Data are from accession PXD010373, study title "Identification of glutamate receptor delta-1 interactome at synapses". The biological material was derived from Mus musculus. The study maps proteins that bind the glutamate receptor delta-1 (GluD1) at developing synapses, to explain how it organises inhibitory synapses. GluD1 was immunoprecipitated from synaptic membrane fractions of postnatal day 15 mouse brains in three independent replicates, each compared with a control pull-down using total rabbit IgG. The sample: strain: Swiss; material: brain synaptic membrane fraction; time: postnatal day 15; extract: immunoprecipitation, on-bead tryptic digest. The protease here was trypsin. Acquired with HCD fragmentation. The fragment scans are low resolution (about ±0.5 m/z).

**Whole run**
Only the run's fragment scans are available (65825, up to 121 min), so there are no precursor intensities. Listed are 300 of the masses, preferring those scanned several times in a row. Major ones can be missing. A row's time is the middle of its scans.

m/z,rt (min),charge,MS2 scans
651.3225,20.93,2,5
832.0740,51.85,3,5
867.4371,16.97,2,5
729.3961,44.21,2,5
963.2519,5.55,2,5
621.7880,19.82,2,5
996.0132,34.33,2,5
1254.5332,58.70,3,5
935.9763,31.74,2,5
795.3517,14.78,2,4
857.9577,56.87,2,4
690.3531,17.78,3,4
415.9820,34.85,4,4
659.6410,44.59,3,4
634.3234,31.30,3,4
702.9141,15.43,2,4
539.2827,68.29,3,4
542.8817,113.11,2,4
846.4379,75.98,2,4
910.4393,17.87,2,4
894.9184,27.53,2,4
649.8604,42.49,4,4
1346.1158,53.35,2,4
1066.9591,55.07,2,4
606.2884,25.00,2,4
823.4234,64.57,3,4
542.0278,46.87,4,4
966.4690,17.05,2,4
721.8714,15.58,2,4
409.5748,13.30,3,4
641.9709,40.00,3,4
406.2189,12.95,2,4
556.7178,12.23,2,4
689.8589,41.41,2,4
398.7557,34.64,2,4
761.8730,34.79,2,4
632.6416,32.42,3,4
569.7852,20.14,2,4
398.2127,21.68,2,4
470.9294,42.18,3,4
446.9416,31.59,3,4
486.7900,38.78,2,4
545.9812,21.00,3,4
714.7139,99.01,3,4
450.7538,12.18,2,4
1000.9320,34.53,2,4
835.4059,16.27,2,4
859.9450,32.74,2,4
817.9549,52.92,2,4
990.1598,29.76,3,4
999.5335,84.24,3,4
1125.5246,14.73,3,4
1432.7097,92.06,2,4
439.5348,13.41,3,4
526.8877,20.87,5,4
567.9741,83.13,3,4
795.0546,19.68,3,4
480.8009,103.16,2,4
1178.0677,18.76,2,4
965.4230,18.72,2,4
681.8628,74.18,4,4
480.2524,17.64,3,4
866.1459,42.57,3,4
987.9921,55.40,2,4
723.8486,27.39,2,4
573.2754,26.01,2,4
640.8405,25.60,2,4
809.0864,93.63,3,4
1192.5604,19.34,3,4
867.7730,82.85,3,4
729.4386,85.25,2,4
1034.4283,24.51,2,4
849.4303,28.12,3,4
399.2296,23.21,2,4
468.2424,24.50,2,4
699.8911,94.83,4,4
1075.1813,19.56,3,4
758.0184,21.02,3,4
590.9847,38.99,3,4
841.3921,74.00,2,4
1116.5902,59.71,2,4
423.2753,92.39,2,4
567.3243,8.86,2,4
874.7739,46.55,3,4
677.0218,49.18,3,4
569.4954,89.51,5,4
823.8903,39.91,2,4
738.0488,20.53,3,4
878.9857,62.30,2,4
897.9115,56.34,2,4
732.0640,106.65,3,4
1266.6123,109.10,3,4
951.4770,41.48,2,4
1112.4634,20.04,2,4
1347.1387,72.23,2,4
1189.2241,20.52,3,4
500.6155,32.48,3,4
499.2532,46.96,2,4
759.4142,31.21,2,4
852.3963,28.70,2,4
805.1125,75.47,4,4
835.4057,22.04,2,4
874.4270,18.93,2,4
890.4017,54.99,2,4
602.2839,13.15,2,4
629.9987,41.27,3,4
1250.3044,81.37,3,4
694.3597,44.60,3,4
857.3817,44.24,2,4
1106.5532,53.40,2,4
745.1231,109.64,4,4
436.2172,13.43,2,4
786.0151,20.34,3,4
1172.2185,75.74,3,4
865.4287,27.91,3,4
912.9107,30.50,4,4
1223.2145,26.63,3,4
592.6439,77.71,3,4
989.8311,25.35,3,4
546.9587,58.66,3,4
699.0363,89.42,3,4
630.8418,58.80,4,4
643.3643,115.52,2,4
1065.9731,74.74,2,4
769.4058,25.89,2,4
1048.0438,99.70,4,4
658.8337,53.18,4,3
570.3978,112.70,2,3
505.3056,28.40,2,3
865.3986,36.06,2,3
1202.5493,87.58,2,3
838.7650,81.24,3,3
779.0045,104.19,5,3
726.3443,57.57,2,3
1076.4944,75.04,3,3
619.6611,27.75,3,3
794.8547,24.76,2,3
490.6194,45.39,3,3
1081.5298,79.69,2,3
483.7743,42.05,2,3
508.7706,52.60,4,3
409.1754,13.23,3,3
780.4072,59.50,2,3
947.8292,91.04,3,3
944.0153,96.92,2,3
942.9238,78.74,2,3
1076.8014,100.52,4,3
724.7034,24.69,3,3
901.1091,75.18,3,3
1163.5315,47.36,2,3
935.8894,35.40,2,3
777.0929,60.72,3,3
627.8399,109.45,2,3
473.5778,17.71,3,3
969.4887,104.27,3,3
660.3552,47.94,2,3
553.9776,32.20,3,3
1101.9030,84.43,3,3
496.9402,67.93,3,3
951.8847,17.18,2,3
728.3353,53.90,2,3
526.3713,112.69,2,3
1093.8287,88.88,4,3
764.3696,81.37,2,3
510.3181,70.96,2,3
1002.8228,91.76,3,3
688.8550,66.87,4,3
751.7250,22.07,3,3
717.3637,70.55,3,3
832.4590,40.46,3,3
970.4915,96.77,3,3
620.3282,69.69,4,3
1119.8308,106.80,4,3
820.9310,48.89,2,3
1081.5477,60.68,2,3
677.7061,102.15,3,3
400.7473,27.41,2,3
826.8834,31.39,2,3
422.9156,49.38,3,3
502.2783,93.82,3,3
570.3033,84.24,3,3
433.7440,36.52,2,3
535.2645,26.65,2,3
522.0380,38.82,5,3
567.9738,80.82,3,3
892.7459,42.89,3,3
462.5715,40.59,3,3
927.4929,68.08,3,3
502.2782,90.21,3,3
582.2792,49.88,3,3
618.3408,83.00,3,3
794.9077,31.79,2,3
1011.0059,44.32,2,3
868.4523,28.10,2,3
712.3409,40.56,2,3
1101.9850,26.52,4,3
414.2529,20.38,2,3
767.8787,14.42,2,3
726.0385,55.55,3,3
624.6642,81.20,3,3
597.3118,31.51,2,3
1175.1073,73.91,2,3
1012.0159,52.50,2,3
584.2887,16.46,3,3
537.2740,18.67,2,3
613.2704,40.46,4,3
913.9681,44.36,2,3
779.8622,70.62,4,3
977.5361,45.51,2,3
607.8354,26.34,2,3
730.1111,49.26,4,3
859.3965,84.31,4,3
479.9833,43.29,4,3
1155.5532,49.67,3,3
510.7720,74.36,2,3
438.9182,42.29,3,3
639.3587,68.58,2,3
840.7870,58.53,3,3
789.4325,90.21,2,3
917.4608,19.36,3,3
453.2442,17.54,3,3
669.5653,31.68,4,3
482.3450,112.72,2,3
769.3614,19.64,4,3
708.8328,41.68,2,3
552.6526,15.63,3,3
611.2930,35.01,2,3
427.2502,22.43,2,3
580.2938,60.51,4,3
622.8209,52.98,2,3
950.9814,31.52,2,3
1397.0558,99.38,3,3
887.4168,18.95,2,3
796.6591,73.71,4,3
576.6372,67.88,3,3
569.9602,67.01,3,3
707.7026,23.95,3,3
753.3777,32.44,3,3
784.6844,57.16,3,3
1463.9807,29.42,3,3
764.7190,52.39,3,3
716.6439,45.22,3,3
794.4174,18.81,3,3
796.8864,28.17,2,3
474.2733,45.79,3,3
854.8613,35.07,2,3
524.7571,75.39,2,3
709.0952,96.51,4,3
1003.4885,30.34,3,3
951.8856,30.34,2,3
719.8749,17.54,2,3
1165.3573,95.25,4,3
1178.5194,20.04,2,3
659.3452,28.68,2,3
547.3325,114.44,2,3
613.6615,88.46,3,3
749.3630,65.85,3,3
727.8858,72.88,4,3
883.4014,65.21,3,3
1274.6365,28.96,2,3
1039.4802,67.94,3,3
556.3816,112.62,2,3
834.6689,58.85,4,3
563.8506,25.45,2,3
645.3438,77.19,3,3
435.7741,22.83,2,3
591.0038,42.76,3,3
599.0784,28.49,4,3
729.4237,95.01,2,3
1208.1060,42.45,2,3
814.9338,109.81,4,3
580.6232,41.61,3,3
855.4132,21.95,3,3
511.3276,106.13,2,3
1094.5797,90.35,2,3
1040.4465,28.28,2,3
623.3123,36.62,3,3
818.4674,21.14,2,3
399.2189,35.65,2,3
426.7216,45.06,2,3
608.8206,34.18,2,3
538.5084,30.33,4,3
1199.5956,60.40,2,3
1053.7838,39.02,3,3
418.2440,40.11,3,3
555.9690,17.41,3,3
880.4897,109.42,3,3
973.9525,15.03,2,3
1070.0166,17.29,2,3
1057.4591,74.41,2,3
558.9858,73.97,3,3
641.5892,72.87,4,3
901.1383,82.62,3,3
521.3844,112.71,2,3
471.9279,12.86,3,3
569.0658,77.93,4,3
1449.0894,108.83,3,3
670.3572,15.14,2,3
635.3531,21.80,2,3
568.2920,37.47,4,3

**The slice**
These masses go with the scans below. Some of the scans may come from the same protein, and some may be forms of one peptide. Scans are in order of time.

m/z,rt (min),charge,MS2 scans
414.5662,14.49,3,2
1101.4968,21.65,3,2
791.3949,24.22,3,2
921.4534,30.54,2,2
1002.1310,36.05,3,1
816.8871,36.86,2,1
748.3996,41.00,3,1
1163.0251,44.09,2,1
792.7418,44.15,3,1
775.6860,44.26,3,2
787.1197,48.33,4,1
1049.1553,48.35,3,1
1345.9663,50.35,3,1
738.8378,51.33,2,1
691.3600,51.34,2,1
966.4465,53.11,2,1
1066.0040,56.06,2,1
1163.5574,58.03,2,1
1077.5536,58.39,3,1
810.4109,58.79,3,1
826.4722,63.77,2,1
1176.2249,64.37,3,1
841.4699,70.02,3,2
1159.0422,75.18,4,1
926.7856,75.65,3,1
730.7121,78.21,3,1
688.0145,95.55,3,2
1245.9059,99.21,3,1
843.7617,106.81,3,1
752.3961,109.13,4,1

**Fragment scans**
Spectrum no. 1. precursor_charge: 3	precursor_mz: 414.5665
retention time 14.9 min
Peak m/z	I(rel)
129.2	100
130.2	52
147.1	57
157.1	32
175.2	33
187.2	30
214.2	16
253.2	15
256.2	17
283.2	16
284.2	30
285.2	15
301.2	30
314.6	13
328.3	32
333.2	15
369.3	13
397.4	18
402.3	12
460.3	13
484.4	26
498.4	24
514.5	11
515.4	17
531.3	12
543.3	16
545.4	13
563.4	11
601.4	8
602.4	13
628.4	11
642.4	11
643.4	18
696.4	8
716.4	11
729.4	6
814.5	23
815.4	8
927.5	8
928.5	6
Matched peaks: 129.2 is y1-H2O+, 147.1 is y1+, 214.2 is b2+, 333.2 is y3+, 545.4 is y5+, 814.5 is y7+, 815.4 is y7+ iso1, 927.5 is y8+, 928.5 is y8+ iso1
Assignment: VNTLIRPDGEK [85%]; alternatively DPTNLQGKLQK [10%]
Protein: Large ribosomal subunit protein uL23 (Rpl23a, P62751)

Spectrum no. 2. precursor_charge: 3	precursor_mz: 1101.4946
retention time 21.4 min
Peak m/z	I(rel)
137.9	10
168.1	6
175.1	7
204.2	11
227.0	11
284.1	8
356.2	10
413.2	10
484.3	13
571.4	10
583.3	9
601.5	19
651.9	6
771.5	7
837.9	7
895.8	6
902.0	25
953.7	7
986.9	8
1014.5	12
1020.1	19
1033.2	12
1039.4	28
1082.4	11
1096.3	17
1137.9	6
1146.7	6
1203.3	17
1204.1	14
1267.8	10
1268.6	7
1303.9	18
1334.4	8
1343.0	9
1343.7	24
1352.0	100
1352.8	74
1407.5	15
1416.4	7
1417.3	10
Matched peaks: 175.1 is y1+, 484.3 is y4+, 571.4 is y5+, 583.3 is b6-H2O+, 601.5 is y11++ or b6+, 651.9 is y12++, 837.9 is y15++, 1020.1 is y27+++, 1082.4 is y19++, 1203.3 is y21++, 1267.8 is y22++, 1352.0 is y24++, 1416.4 is y25++
Assignment: TSGPEEPAENQEETENEETSTNEAKSPVLR [90%]
Protein: Endoplasmic reticulum junction formation protein lunapark (Lnpk, Q7TQ95)

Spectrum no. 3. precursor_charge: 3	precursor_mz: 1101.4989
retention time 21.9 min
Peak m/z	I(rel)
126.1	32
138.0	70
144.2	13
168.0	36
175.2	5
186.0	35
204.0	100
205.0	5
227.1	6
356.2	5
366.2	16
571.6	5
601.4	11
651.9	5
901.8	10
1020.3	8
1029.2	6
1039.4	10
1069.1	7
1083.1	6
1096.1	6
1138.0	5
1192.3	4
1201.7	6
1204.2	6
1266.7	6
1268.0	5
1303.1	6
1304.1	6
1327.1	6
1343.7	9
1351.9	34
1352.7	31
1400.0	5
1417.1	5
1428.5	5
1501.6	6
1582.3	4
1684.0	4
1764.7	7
The same precursor as scan 2. Shared peaks include that scan's y1+, y5+, y12++, y22++ and y24++.
Matched peaks: 175.2 is y1+, 571.6 is y5+, 601.4 is b6+ or y11++, 651.9 is y12++, 901.8 is y24+++, 1201.7 is y11+, 1268.0 is y22++, 1351.9 is y24++
Assignment: TSGPEEPAENQEETENEETSTNEAKSPVLR [60%]; alternatively other [40%]
Protein: Endoplasmic reticulum junction formation protein lunapark (Lnpk, Q7TQ95), if the peptide is right

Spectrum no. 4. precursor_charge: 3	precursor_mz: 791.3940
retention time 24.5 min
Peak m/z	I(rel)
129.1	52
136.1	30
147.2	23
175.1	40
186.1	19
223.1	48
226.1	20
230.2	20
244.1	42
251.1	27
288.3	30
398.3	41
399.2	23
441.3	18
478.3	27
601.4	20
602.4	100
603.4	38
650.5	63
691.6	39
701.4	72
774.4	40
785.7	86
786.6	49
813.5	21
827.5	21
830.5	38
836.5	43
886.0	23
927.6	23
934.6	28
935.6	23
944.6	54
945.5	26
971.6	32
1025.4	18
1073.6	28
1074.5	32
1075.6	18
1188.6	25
Matched peaks: 175.1 is y1+, 288.3 is y2+, 398.3 is b3+, 441.3 is b7++, 478.3 is b4-NH3+, 602.4 is y5+, 603.4 is y5+ iso1, 650.5 is b11++, 701.4 is y6+, 785.7 is parent-H2O+++, 813.5 is y7-NH3+, 827.5 is b14-H2O++, 830.5 is y7+, 836.5 is b14++, 886.0 is b15++, 944.6 is y8+, 945.5 is y8+ iso1, 1073.6 is y9+, 1188.6 is y10+
Assignment: LQRPKEESSEDENEVSNILR [99%]
Protein: OTU domain-containing protein 4 (Otud4, B2RRE7)

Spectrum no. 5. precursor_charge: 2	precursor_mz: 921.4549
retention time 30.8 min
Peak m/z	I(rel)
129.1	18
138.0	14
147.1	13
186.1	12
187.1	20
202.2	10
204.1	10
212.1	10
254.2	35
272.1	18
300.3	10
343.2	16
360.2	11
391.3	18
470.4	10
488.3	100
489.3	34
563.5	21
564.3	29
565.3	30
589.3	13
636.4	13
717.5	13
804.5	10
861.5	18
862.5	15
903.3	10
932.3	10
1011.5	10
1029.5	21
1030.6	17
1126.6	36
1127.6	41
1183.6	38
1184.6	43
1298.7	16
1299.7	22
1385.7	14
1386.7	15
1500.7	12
Matched peaks: 129.1 is y1-H2O+, 147.1 is y1+, 254.2 is b3-H2O+, 272.1 is b3+, 343.2 is b4+, 391.3 is y3+, 470.4 is y4-H2O+, 488.3 is y4+, 489.3 is y4+ iso1, 589.3 is y5+, 717.5 is y6+, 804.5 is y7+, 861.5 is y8+, 1011.5 is y10-H2O+, 1029.5 is y10+, 1030.6 is y10+ iso1, 1126.6 is y11+, 1183.6 is y12+, 1298.7 is y13+, 1385.7 is y14+
Assignment: ASIANSDGPPAGSQTPPFK [99%]
Protein: Phosphatase and actin regulator (Phactr2, Q91VK6)

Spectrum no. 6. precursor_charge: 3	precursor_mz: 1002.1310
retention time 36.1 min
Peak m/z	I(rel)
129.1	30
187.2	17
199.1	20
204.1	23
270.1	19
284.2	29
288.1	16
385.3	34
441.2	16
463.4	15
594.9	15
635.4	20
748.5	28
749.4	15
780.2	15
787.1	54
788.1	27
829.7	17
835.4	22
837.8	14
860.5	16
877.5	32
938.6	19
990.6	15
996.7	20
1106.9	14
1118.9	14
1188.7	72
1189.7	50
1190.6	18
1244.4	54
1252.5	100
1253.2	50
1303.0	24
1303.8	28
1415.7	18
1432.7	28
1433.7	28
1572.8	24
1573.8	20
Matched peaks: 129.1 is y1-H2O+, 463.4 is y4+, 594.9 is y11++, 635.4 is y6+, 748.5 is y7+, 749.4 is y7+ iso1, 787.1 is y15++, 860.5 is y8-NH3+, 877.5 is y8+, 938.6 is y18++, 990.6 is y9+, 1188.7 is y11+, 1189.7 is y11+ iso1, 1415.7 is b14-NH3+, 1432.7 is b14+, 1433.7 is b14+ iso1, 1572.8 is y15+, 1573.8 is y15+ iso1
Assignment: AHLTYNGNSGNSSEPGETPTLELGDQTSK [90%]
Protein: PDZ domain-containing protein 2 (Pdzd2, E9Q1M1)

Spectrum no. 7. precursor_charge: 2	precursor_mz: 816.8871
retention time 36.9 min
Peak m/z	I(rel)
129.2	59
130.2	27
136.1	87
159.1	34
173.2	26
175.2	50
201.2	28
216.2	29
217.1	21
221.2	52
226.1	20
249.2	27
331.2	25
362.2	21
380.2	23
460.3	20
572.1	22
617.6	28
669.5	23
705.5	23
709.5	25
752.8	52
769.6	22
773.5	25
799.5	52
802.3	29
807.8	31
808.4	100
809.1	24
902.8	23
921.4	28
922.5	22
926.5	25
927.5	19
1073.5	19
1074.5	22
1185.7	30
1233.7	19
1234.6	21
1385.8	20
Matched peaks: 136.1 is imm. Y, 175.2 is y1+, 331.2 is y2+, 362.2 is b3-H2O+, 380.2 is b3+, 460.3 is y3+, 669.5 is y5-NH3+, 752.8 is y12++, 773.5 is y6+, 807.8 is parent-H2O++, 926.5 is y8-NH3+, 1073.5 is y9-NH3+
Assignment: ESYYFGLSPEERR [99%]
Protein: OTU domain-containing protein 4 (Otud4, B2RRE7)

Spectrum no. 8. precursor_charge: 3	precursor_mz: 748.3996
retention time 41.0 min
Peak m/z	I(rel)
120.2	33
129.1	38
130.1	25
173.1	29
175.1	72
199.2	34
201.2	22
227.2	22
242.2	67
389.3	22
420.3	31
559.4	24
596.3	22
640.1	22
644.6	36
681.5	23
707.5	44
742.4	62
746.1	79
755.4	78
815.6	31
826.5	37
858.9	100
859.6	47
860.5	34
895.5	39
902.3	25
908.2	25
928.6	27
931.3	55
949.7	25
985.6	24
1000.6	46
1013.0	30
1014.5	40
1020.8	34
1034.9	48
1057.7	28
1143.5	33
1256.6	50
Matched peaks: -
Assignment: unknown

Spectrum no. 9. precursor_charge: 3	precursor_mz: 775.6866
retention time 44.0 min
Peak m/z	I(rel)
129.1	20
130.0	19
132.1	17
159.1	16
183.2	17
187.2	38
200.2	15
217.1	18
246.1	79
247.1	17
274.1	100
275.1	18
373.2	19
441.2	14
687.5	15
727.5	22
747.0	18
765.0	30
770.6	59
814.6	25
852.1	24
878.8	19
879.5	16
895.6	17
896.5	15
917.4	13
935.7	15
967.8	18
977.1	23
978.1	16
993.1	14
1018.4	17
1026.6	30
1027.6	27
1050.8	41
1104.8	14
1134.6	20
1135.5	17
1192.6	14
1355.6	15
Matched peaks: 159.1 is imm. W, 187.2 is b3++, 217.1 is y2-H2O+, 246.1 is a2+, 274.1 is b2+, 373.2 is b3+, 747.0 is y14++ or y20+++, 852.1 is y16++ or b15++, 895.6 is y17++, 977.1 is y18++, 1026.6 is y19++, 1192.6 is y12+, 1355.6 is y13+
Assignment: SWVYSPLHYSARPASDGESDT [90%]
Protein: Phosphatidylinositol 4-phosphate 5-kinase type-1 gamma (Pip5k1c, O70161)

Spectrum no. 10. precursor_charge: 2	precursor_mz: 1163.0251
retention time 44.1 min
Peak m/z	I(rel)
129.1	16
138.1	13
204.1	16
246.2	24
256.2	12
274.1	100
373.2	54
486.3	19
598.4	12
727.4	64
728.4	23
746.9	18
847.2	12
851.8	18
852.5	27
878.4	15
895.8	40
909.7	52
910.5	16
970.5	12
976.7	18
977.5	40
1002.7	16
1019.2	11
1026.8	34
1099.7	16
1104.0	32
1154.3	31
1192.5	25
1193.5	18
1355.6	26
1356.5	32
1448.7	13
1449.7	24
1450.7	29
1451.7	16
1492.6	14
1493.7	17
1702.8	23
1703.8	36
The same neutral mass as scan 9, at another charge and at about the same time. Shared peaks include scan 9's b2+, b3+, y12+, y13+, y17++ and y19++.
Matched peaks: 246.2 is a2+, 256.2 is b2-H2O+, 274.1 is b2+, 373.2 is b3+, 746.9 is y14++, 851.8 is y16++ or b15++, 878.4 is y9+, 895.8 is y17++, 909.7 is b16++, 970.5 is b8+, 1002.7 is b18++, 1026.8 is y19++, 1104.0 is b20++, 1154.3 is parent-H2O++, 1192.5 is y12+, 1193.5 is y12+ iso1, 1355.6 is y13+, 1492.6 is y14+, 1702.8 is y16+
Assignment: SWVYSPLHYSARPASDGESDT [99%]
Protein: Phosphatidylinositol 4-phosphate 5-kinase type-1 gamma (Pip5k1c, O70161)

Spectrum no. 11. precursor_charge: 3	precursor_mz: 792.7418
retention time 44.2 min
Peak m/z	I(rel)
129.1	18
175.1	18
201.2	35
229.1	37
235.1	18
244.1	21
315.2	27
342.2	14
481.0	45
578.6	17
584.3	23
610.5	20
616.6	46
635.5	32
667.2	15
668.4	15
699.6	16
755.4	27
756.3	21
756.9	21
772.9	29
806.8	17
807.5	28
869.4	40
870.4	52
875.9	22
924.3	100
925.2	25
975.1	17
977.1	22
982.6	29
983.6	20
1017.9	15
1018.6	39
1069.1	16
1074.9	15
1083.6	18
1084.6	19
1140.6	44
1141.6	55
Matched peaks: 175.1 is y1+, 201.2 is a2+, 229.1 is b2+, 342.2 is b3+, 481.0 is y8++, 584.3 is y16+++, 616.6 is y17+++, 635.5 is y11++, 699.6 is y13++, 806.8 is y15++, 875.9 is y16++, 924.3 is y17++, 1017.9 is y19++, 1074.9 is y20++
Assignment: DLLSTPHTNGAPPDSGFLRPQR [90%]
Protein: Myotubularin-related protein 5 (Sbf1, Q6ZPE2)

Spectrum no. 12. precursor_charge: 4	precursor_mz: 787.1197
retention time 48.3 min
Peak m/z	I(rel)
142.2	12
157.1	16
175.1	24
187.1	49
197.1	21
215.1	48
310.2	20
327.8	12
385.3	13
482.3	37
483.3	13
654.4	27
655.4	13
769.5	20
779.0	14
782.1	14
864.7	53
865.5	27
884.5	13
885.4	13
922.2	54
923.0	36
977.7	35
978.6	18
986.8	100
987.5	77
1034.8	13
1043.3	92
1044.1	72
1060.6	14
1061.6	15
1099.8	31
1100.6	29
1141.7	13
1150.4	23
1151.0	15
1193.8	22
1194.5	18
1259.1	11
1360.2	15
Matched peaks: 157.1 is y1-H2O+ or y2++, 175.1 is y1+, 187.1 is a2+, 197.1 is b2-H2O+, 215.1 is b2+, 310.2 is b3-H2O+, 327.8 is y6++, 385.3 is y7++, 482.3 is y4+, 483.3 is y4+ iso1, 654.4 is y6+, 655.4 is y6+ iso1, 769.5 is y7+, 779.0 is y15++, 864.7 is y17++, 884.5 is y8+, 922.2 is y18++, 977.7 is y19-H2O++ or y28+++, 986.8 is y19++, 1043.3 is y20++, 1061.6 is b10+, 1099.8 is y21++, 1141.7 is y11+ or y22-NH3++, 1150.4 is y22++, 1193.8 is y23++
Assignment: LTLTSDESTLIEDGNGRSDGSLDDGDGIHR [99%]
Protein: Serine incorporator 1 (Serinc1, Q9QZI8)

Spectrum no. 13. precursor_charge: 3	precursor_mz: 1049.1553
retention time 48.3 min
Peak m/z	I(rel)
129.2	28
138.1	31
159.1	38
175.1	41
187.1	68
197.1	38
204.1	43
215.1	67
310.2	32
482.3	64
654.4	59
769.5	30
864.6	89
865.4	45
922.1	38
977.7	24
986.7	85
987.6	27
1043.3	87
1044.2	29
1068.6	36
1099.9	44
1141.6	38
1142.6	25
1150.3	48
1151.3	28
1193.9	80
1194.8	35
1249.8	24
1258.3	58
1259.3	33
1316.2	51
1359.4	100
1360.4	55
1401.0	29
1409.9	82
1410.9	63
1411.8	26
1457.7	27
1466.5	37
Same neutral mass as scan 12, at another charge and at about the same time. Shared peaks include scan 12's y6+, y7+, y17++, y18++, y19++, y21++, y22++ and y23++.
Matched peaks: 175.1 is y1+, 187.1 is a2+, 215.1 is b2+, 310.2 is b3-H2O+, 482.3 is y4+, 654.4 is y6+, 769.5 is y7+, 864.6 is y17++, 922.1 is y18++, 986.7 is y19++, 1099.9 is y21++, 1141.6 is y11+, 1142.6 is y11+ iso1, 1150.3 is y22++, 1193.9 is y23++, 1249.8 is y24-NH3++, 1258.3 is y24++, 1359.4 is y26++, 1401.0 is y27-H2O++ or y27-NH3++, 1409.9 is y27++, 1466.5 is y28++
Assignment: LTLTSDESTLIEDGNGRSDGSLDDGDGIHR [99%]
Protein: Serine incorporator 1 (Serinc1, Q9QZI8)

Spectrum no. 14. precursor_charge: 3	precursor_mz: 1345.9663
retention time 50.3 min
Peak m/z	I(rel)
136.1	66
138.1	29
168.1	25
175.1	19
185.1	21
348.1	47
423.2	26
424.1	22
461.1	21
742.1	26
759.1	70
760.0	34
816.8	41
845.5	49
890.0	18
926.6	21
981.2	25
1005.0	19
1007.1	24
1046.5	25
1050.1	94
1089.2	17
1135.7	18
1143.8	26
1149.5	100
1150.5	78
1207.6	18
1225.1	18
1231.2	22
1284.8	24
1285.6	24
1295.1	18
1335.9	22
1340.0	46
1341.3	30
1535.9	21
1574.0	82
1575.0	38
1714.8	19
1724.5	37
Matched peaks: 136.1 is imm. Y, 175.1 is y1+, 185.1 is b2+, 348.1 is b3+, 423.2 is y7++, 461.1 is b4+, 759.1 is y13++, 816.8 is y22+++ or y14++, 845.5 is y7+, 1149.5 is y32+++, 1340.0 is parent-H2O+++, 1574.0 is y29++, 1724.5 is b33++
Assignment: ALYLEPSDGVSPTQETGEAQSQDDERSALDVASEQRR picked at isotope +1 [85%]; alternatively other [15%]
Protein: Myotubularin-related protein 5 (Sbf1, Q6ZPE2)

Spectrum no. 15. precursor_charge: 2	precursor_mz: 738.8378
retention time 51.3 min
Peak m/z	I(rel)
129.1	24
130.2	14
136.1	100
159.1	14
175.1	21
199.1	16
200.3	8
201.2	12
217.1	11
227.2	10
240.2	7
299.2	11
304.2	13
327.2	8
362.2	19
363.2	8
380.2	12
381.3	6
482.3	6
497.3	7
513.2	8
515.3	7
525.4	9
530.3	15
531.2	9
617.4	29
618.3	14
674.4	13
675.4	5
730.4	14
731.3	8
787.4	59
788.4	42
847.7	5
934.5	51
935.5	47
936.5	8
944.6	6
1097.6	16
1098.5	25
Relative to scan 7, this peptide measures about 156.10 Da lighter. The peaks in common include scan 7's b3+ and y1+. Moved by the same mass, divided by the ion's charge: that scan's y3+ to 304.2 (y2+ here), y6+ to 617.4 (y5+ here), y12++ to 674.4 (y11++ here).
Matched peaks: 136.1 is imm. Y, 175.1 is y1+, 199.1 is b2-H2O+, 217.1 is b2+, 304.2 is y2+, 362.2 is b3-H2O+, 380.2 is b3+, 513.2 is y4-NH3+, 515.3 is a4+, 525.4 is b4-H2O+, 530.3 is y4+, 617.4 is y5+, 618.3 is y5+ iso1, 674.4 is y11++, 730.4 is y6+, 731.3 is y6+ iso1, 787.4 is y7+, 934.5 is y8+, 1097.6 is y9+
Assignment: ESYYFGLSPEER [99%]
Protein: OTU domain-containing protein 4 (Otud4, B2RRE7)

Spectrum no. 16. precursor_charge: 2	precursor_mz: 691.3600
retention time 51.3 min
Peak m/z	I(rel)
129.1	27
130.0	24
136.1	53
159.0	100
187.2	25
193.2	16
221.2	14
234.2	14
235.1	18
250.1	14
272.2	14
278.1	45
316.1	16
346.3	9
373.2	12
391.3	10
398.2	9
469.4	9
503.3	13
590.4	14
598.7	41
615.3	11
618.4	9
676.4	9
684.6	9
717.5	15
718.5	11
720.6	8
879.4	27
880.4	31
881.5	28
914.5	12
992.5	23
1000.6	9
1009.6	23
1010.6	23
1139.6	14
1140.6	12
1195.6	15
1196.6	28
Matched peaks: 129.1 is y1-H2O+, 136.1 is imm. Y, 159.0 is imm. W, 187.2 is b2+, 234.2 is y2+, 373.2 is b3+, 503.3 is y4+, 598.7 is y9++, 618.4 is y5+, 717.5 is y6+, 879.4 is b7+, 880.4 is y7+, 992.5 is y8-NH3+, 1009.6 is y8+, 1195.6 is y9+
Assignment: SVWEYVDRLSK [99%]
Protein: Myotubularin-related protein 5 (Sbf1, Q6ZPE2)

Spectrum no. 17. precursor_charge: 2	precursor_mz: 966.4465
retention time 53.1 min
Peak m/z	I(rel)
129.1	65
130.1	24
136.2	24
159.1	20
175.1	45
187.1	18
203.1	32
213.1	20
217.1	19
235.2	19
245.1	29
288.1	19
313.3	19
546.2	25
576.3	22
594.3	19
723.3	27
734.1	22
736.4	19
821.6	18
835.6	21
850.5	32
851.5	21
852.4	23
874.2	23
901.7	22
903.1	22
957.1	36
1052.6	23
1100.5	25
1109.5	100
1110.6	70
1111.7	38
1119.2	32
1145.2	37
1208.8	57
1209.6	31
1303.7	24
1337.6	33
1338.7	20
Matched peaks: 129.1 is y1-H2O+, 175.1 is a2+, 203.1 is b2+, 576.3 is b5-H2O+, 594.3 is b5+, 723.3 is b6+, 734.1 is y13++, 850.5 is y7+, 851.5 is y7+ iso1, 957.1 is parent-H2O++, 1052.6 is y9+, 1109.5 is y10+, 1110.6 is y10+ iso1, 1208.8 is y11+, 1209.6 is y11+ iso1, 1337.6 is y12+, 1338.7 is y12+ iso1
Assignment: MAFDEEVGSDSAELFRK picked at isotope +1 [90%]
Protein: Myotubularin-related protein 5 (Sbf1, Q6ZPE2)

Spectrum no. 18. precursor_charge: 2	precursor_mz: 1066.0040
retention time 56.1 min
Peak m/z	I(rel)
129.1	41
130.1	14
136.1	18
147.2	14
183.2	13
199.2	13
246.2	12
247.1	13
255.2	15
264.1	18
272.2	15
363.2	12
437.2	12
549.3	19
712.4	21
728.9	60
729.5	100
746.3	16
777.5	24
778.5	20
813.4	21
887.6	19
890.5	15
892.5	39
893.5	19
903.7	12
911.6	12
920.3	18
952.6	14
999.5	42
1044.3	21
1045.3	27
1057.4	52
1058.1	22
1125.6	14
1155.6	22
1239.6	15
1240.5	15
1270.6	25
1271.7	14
Matched peaks: 136.1 is imm. Y, 255.2 is y2-NH3+, 272.2 is y2+, 728.9 is y13++, 777.5 is y8-H2O+ or y14-H2O++, 892.5 is y9+, 893.5 is y9+ iso1, 920.3 is y17++, 1057.4 is parent-H2O++, 1125.6 is b9+, 1239.6 is b10+
Assignment: (ac)-SYGPLDMYRNPGPSGPQPR [90%]
Protein: Syntaxin-12 (Stx12, Q9ER00)

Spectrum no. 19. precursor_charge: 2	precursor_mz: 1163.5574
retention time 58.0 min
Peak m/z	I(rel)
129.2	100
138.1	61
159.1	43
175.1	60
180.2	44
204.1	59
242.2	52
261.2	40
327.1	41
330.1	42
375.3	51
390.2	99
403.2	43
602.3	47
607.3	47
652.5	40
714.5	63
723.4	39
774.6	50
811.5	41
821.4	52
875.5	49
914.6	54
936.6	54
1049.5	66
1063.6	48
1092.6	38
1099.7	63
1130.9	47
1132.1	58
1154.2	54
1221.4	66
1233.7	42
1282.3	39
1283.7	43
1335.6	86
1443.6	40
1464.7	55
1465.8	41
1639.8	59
Matched peaks: -
Assignment: unidentified

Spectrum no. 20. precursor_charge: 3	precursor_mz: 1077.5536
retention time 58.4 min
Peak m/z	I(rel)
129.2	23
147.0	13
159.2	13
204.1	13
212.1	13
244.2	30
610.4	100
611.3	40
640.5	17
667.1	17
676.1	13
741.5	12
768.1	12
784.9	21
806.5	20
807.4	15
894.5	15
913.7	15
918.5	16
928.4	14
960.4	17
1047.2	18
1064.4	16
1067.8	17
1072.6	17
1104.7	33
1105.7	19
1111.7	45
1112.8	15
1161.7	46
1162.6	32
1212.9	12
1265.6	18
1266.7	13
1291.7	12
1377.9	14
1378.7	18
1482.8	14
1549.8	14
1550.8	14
Matched peaks: 129.2 is b2+, 147.0 is y1+, 244.2 is y2+, 610.4 is y6+, 611.3 is y6+ iso1, 640.5 is b14++, 676.1 is b15++, 741.5 is b16++, 784.9 is b17++, 806.5 is y8+, 894.5 is b10+, 918.5 is b20-H2O++, 1064.4 is b23++, 1104.7 is y11+, 1105.7 is y11+ iso1, 1161.7 is y12+, 1162.6 is y12+ iso1, 1377.9 is y14+, 1549.8 is y16+, 1550.8 is y16+ iso1
Assignment: GASRPPAVSAGLNTAMSITASEGPNSPVPPTAPK [90%]
Protein: Melanoma-associated antigen E1 (Magee1, Q6PCZ4)

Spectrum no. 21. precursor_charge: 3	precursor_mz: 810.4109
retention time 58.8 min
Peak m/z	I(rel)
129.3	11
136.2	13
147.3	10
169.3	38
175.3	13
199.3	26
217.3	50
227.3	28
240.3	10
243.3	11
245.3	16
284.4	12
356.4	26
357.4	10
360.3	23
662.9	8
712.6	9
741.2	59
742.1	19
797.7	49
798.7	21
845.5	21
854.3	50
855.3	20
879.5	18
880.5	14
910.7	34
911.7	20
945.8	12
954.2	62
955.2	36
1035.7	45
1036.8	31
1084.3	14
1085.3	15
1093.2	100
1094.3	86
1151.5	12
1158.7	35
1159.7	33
Matched peaks: 136.2 is imm. Y, 175.3 is y1+, 217.3 is a2+, 227.3 is b2-H2O+, 245.3 is b2+, 360.3 is b3+, 662.9 is y10++, 712.6 is y11++, 741.2 is y12++, 797.7 is y13++, 845.5 is y6+, 854.3 is y14++, 910.7 is y15++, 954.2 is y16++, 1035.7 is y17++, 1084.3 is y18-H2O++, 1093.2 is y18++, 1158.7 is y19++
Assignment: IMDYSLLLGVHNIDQQERER [99%]
Protein: Phosphatidylinositol 4-phosphate 5-kinase type-1 gamma (Pip5k1c, O70161)

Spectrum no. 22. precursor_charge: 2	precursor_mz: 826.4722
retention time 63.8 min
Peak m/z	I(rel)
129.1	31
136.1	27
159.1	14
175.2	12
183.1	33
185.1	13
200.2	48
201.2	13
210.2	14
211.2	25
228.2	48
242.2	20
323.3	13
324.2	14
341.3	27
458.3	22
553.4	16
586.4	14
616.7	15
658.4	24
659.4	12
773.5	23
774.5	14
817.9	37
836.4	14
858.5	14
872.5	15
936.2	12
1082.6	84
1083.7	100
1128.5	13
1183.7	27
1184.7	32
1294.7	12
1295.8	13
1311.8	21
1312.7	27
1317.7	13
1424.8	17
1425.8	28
Matched peaks: 175.2 is y1+, 200.2 is a2+, 210.2 is b2-H2O+, 211.2 is b2-NH3+, 228.2 is b2+, 323.3 is b3-H2O+, 324.2 is b3-NH3+, 341.3 is b3+, 458.3 is y4+, 553.4 is y5-H2O+ or b5-NH3+, 658.4 is y6+, 659.4 is y6+ iso1, 773.5 is y7+, 774.5 is y7+ iso1, 817.9 is parent-H2O++, 872.5 is y8+, 1082.6 is y10+, 1183.7 is y11+, 1294.7 is y12-NH3+, 1311.8 is y12+, 1424.8 is y13+
Assignment: QVIQTPLVDSLPVSR [99%]
Protein: Myotubularin-related protein 5 (Sbf1, Q6ZPE2)

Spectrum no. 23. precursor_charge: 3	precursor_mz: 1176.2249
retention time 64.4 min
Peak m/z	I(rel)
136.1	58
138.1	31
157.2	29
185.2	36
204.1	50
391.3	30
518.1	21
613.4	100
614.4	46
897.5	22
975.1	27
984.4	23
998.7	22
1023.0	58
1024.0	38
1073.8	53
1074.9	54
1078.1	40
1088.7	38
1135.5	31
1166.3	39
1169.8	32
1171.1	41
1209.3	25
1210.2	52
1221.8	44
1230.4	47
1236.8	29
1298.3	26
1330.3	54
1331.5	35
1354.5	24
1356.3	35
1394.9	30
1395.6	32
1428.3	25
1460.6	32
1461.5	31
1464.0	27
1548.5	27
Matched peaks: 136.1 is imm. Y, 157.2 is a2+ or y1-H2O+, 185.2 is b2+, 613.4 is y6+, 614.4 is y6+ iso1, 897.5 is b18++, 1073.8 is y21++, 1088.7 is y11+, 1166.3 is y24++, 1230.4 is y25++, 1330.3 is y27++, 1394.9 is y28++, 1460.6 is y29++, 1548.5 is y15+
Assignment: ALYSTAMESIQGGAARGEAIETDDTM(ox)GGIPAVNGR picked at isotope +1 [90%]
Protein: Phosphatidylinositol 4-phosphate 5-kinase type-1 gamma (Pip5k1c, O70161)

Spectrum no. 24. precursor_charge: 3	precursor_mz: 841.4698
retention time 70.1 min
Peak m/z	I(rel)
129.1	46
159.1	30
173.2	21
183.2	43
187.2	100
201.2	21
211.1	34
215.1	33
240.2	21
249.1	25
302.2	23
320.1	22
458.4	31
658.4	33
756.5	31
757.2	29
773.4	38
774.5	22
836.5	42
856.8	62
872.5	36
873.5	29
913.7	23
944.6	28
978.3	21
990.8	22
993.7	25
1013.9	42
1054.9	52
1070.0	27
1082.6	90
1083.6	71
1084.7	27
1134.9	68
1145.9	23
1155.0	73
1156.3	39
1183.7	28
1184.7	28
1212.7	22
Relative to scan 22, the neutral mass is about 870.46 Da heavier. Shared peaks include that scan's y4+, y6+, y7+, y8+, y10+ and y11+.
Matched peaks: 187.2 is a2+, 215.1 is b2+, 302.2 is b3+, 458.4 is y4+, 658.4 is y6+, 773.4 is y7+, 774.5 is y7+ iso1, 872.5 is y8+, 990.8 is y18++, 1054.9 is y20++, 1082.6 is y10+, 1083.6 is y10+ iso1, 1155.0 is y22++, 1183.7 is y11+
Assignment: TISLGAGDRQVIQTPLVDSLPVSR [90%]
Protein: Myotubularin-related protein 5 (Sbf1, Q6ZPE2)

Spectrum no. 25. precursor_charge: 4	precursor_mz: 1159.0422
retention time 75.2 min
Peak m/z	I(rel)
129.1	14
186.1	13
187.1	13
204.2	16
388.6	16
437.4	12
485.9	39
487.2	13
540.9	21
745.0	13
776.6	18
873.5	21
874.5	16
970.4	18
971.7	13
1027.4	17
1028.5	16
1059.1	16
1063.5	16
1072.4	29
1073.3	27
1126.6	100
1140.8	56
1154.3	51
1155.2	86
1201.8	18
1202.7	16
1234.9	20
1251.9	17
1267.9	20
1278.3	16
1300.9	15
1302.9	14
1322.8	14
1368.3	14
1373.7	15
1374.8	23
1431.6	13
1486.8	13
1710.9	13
Matched peaks: 485.9 is b8++, 873.5 is y22+++ or b21+++, 970.4 is b8+, 1072.4 is b17++ or y18++, 1126.6 is y9-NH3+, 1154.3 is parent-H2O++++, 1201.8 is b19++, 1300.9 is y22-H2O++ or b21-NH3++, 1373.7 is y11+ or b22++, 1486.8 is y12+
Assignment: QREEQLVSFDSHEEWNQMQSQEEEAAITEQDLELIKER picked at isotope +1 [55%]; alternatively other [45%]
Protein: Syntaxin-12 (Stx12, Q9ER00), if the peptide is right

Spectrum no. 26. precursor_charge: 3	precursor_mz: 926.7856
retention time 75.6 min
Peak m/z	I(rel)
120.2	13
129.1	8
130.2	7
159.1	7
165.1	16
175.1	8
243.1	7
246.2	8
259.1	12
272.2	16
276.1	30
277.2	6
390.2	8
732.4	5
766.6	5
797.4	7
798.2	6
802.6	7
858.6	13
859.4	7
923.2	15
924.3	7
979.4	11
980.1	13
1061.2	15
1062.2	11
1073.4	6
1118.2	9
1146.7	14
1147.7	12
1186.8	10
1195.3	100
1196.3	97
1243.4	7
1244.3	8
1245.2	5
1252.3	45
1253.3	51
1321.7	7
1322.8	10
Matched peaks: 120.2 is imm. F, 159.1 is imm. W, 175.1 is y1+, 246.2 is y2+, 259.1 is b2-NH3+, 276.1 is b2+, 390.2 is b3+, 766.6 is y12++, 797.4 is y20+++, 858.6 is y14++, 923.2 is y15++, 979.4 is y16++, 1061.2 is y17++, 1118.2 is y18++, 1146.7 is y19++, 1195.3 is y20++, 1252.3 is y21++
Assignment: FQNPGNYLELANRFPQQAWEEAR [99%]
Protein: S phase cyclin A-associated protein in the ER (Scaper, F8VQ70)

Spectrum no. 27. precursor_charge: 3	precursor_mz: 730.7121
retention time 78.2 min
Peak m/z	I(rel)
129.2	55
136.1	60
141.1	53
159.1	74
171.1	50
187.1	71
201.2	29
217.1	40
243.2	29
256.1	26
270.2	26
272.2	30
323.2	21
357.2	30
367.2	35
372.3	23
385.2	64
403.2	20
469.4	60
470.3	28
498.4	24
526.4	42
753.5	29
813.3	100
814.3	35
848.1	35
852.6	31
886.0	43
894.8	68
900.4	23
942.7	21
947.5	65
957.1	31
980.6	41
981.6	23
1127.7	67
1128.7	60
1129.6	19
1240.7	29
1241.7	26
Matched peaks: 129.2 is y1-H2O+, 136.1 is imm. Y, 159.1 is imm. W, 187.1 is b2+, 256.1 is b3-H2O+, 372.3 is y3+, 403.2 is b4+, 469.4 is y4+, 526.4 is y5+, 753.5 is y7+, 813.3 is y14++, 852.6 is y8+, 894.8 is y15++, 980.6 is y9+, 981.6 is y9+ iso1, 1127.7 is y10+, 1128.7 is y10+ iso1, 1240.7 is y11+, 1241.7 is y11+ iso1
Assignment: ADSEYPTWLFQVNLGPPKK [99%]
Protein: Large ribosomal subunit protein mL54 (Mrpl54, Q9CPW3)

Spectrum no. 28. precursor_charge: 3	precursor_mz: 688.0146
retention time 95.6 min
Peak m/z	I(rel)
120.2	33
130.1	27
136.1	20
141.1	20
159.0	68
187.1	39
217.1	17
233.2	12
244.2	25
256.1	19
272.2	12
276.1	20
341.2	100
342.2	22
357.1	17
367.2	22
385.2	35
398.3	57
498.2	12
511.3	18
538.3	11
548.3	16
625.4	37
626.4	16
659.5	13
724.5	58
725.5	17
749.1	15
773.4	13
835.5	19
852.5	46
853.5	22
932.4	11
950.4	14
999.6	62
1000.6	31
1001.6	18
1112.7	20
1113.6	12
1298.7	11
Compared with scan 27, the neutral mass is about 128.09 Da lighter. The peaks in common include scan 27's b2+. Shifted by that mass: that scan's y3+ to 244.2 (y2+ here), y4+ to 341.2 (y3+ here), y5+ to 398.3 (y4+ here), y7+ to 625.4 (y6+ here), y8+ to 724.5 (y7+ here).
Matched peaks: 120.2 is imm. F, 130.1 is y1-NH3+, 136.1 is imm. Y, 187.1 is b2+, 244.2 is y2+, 256.1 is b3-H2O+, 341.2 is y3+, 385.2 is b4-H2O+, 398.3 is y4+, 511.3 is y5+, 538.3 is a5+, 548.3 is b5-H2O+ or y10-NH3++, 625.4 is y6+, 626.4 is y6+ iso1, 724.5 is y7+, 725.5 is y7+ iso1, 749.1 is y13++, 835.5 is y8-NH3+, 852.5 is y8+, 853.5 is y8+ iso1, 932.4 is b8-H2O+, 950.4 is b8+, 999.6 is y9+, 1000.6 is y9+ iso1, 1112.7 is y10+, 1113.6 is y10+ iso1, 1298.7 is y11+
Assignment: ADSEYPTWLFQVNLGPPK [99%]
Protein: Large ribosomal subunit protein mL54 (Mrpl54, Q9CPW3)

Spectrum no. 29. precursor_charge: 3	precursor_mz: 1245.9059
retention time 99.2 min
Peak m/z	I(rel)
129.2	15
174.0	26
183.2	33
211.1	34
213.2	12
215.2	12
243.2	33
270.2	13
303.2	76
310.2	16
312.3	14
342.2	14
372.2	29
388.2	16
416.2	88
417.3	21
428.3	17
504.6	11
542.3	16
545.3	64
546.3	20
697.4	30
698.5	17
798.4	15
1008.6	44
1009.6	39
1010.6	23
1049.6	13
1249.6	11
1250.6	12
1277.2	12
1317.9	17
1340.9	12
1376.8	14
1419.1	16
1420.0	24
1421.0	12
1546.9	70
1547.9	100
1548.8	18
Matched peaks: 129.2 is y1-H2O+, 174.0 is b1+, 303.2 is b2+, 388.2 is a3+, 416.2 is b3+, 417.3 is b3+ iso1, 504.6 is y4+, 545.3 is b4+, 546.3 is b4+ iso1, 798.4 is y25+++, 1049.6 is y11+, 1249.6 is y13+, 1340.9 is y28++, 1546.9 is y32++
Assignment: (ac)-MELEVPDEAESAEAGAVTAEAAWSAESGAAAGMTQKK [90%]
Protein: Phosphatidylinositol 4-phosphate 5-kinase type-1 gamma (Pip5k1c, O70161)

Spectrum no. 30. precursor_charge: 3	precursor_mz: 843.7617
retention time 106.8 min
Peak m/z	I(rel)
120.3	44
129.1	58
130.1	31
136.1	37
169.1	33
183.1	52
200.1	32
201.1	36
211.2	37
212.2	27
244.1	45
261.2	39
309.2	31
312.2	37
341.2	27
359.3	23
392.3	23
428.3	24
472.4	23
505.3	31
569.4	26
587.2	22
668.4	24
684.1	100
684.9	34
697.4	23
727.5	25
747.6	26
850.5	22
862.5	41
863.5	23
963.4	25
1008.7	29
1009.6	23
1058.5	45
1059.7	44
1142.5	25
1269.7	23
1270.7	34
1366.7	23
Matched peaks: 120.3 is imm. F, 129.1 is b2+, 261.2 is y2+, 392.3 is y3+, 505.3 is y4+, 684.1 is y12++, 727.5 is y13++ or b15-H2O++, 747.6 is y6+, 862.5 is y7+, 863.5 is y7+ iso1, 963.4 is y18++, 1058.5 is y9+, 1269.7 is y11+, 1366.7 is y12+
Assignment: AGFTIDLGPGFSPPNPVDIEIMNK [99%]
Protein: Armadillo repeat-containing X-linked protein 2 (Armcx2, Q6A058)

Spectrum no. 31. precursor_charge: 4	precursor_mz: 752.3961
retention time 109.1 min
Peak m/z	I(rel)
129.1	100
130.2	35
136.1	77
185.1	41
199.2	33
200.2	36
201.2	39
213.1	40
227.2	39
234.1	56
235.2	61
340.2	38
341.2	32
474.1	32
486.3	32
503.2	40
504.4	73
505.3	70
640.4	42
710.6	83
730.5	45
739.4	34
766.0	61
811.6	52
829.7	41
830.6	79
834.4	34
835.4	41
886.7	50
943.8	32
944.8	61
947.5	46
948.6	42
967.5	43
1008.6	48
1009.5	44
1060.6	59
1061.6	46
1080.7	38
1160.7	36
Matched peaks: 129.1 is y1-H2O+, 136.1 is imm. Y, 234.1 is y2+, 235.2 is a2+, 486.3 is b4-H2O+, 504.4 is b4+, 730.5 is b6+ or b12-H2O++, 739.4 is b12++, 834.4 is y7+, 835.4 is y21+++, 886.7 is y15++, 943.8 is y16++, 947.5 is y8+, 1008.6 is b8+, 1060.6 is y9+, 1061.6 is y9+ iso1
Assignment: DFKLPEYDLNIEEQLVLIEKDIDSK [90%]
Protein: Erbin (Erbin, Q80TH2)

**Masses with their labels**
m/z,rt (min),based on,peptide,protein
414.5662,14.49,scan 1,VNTLIRPDGEK,Rpl23a
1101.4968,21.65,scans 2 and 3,TSGPEEPAENQEETENEETSTNEAKSPVLR,Lnpk
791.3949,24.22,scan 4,LQRPKEESSEDENEVSNILR,Otud4
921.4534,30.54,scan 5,ASIANSDGPPAGSQTPPFK,Phactr2
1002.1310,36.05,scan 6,AHLTYNGNSGNSSEPGETPTLELGDQTSK,Pdzd2
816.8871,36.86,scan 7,ESYYFGLSPEERR,Otud4
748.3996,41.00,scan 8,unknown,-
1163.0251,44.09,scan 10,SWVYSPLHYSARPASDGESDT,Pip5k1c
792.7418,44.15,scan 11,DLLSTPHTNGAPPDSGFLRPQR,Sbf1
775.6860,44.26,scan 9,SWVYSPLHYSARPASDGESDT,Pip5k1c
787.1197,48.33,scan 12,LTLTSDESTLIEDGNGRSDGSLDDGDGIHR,Serinc1
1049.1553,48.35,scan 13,LTLTSDESTLIEDGNGRSDGSLDDGDGIHR,Serinc1
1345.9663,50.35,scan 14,ALYLEPSDGVSPTQETGEAQSQDDERSALDVASEQRR picked at isotope +1,Sbf1
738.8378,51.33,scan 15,ESYYFGLSPEER,Otud4
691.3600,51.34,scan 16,SVWEYVDRLSK,Sbf1
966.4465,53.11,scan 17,MAFDEEVGSDSAELFRK picked at isotope +1,Sbf1
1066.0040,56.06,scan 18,(ac)-SYGPLDMYRNPGPSGPQPR,Stx12
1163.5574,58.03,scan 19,unknown,-
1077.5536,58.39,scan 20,GASRPPAVSAGLNTAMSITASEGPNSPVPPTAPK,Magee1
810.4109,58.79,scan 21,IMDYSLLLGVHNIDQQERER,Pip5k1c
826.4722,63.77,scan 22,QVIQTPLVDSLPVSR,Sbf1
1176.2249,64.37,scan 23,ALYSTAMESIQGGAARGEAIETDDTM(ox)GGIPAVNGR picked at isotope +1,Pip5k1c
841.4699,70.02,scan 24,TISLGAGDRQVIQTPLVDSLPVSR,Sbf1
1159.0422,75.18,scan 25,QREEQLVSFDSHEEWNQMQSQEEEAAITEQDLELIKER picked at isotope +1 (uncertain),"Stx12, if the peptide is right"
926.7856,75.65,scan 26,FQNPGNYLELANRFPQQAWEEAR,Scaper
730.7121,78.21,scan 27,ADSEYPTWLFQVNLGPPKK,Mrpl54
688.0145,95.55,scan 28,ADSEYPTWLFQVNLGPPK,Mrpl54
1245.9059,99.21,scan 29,(ac)-MELEVPDEAESAEAGAVTAEAAWSAESGAAAGMTQKK,Pip5k1c
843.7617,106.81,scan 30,AGFTIDLGPGFSPPNPVDIEIMNK,Armcx2
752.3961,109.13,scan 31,DFKLPEYDLNIEEQLVLIEKDIDSK,Erbin

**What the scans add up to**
- Scans 4, 7 and 15: 3 peptides of OTU domain-containing protein 4 (Otud4, B2RRE7). These scans cover residues 435-447 and 1009-1028 of its 1107 residues.
- Scans 9, 10, 21, 23 and 29: 4 peptides of Phosphatidylinositol 4-phosphate 5-kinase type-1 gamma (Pip5k1c, O70161). These scans cover residues 1-37, 314-333, 352-386 and 641-661 of its 661 residues.
- Scans 11, 14, 16, 17, 22 and 24: 6 peptides of Myotubularin-related protein 5 (Sbf1, Q6ZPE2). These scans cover residues 185-208, 696-732, 993-1009, 1302-1323 and 1552-1562 of its 1867 residues.
- Scans 27 and 28: 2 peptides of Large ribosomal subunit protein mL54 (Mrpl54, Q9CPW3). These scans cover residues 85-103 of its 135 residues.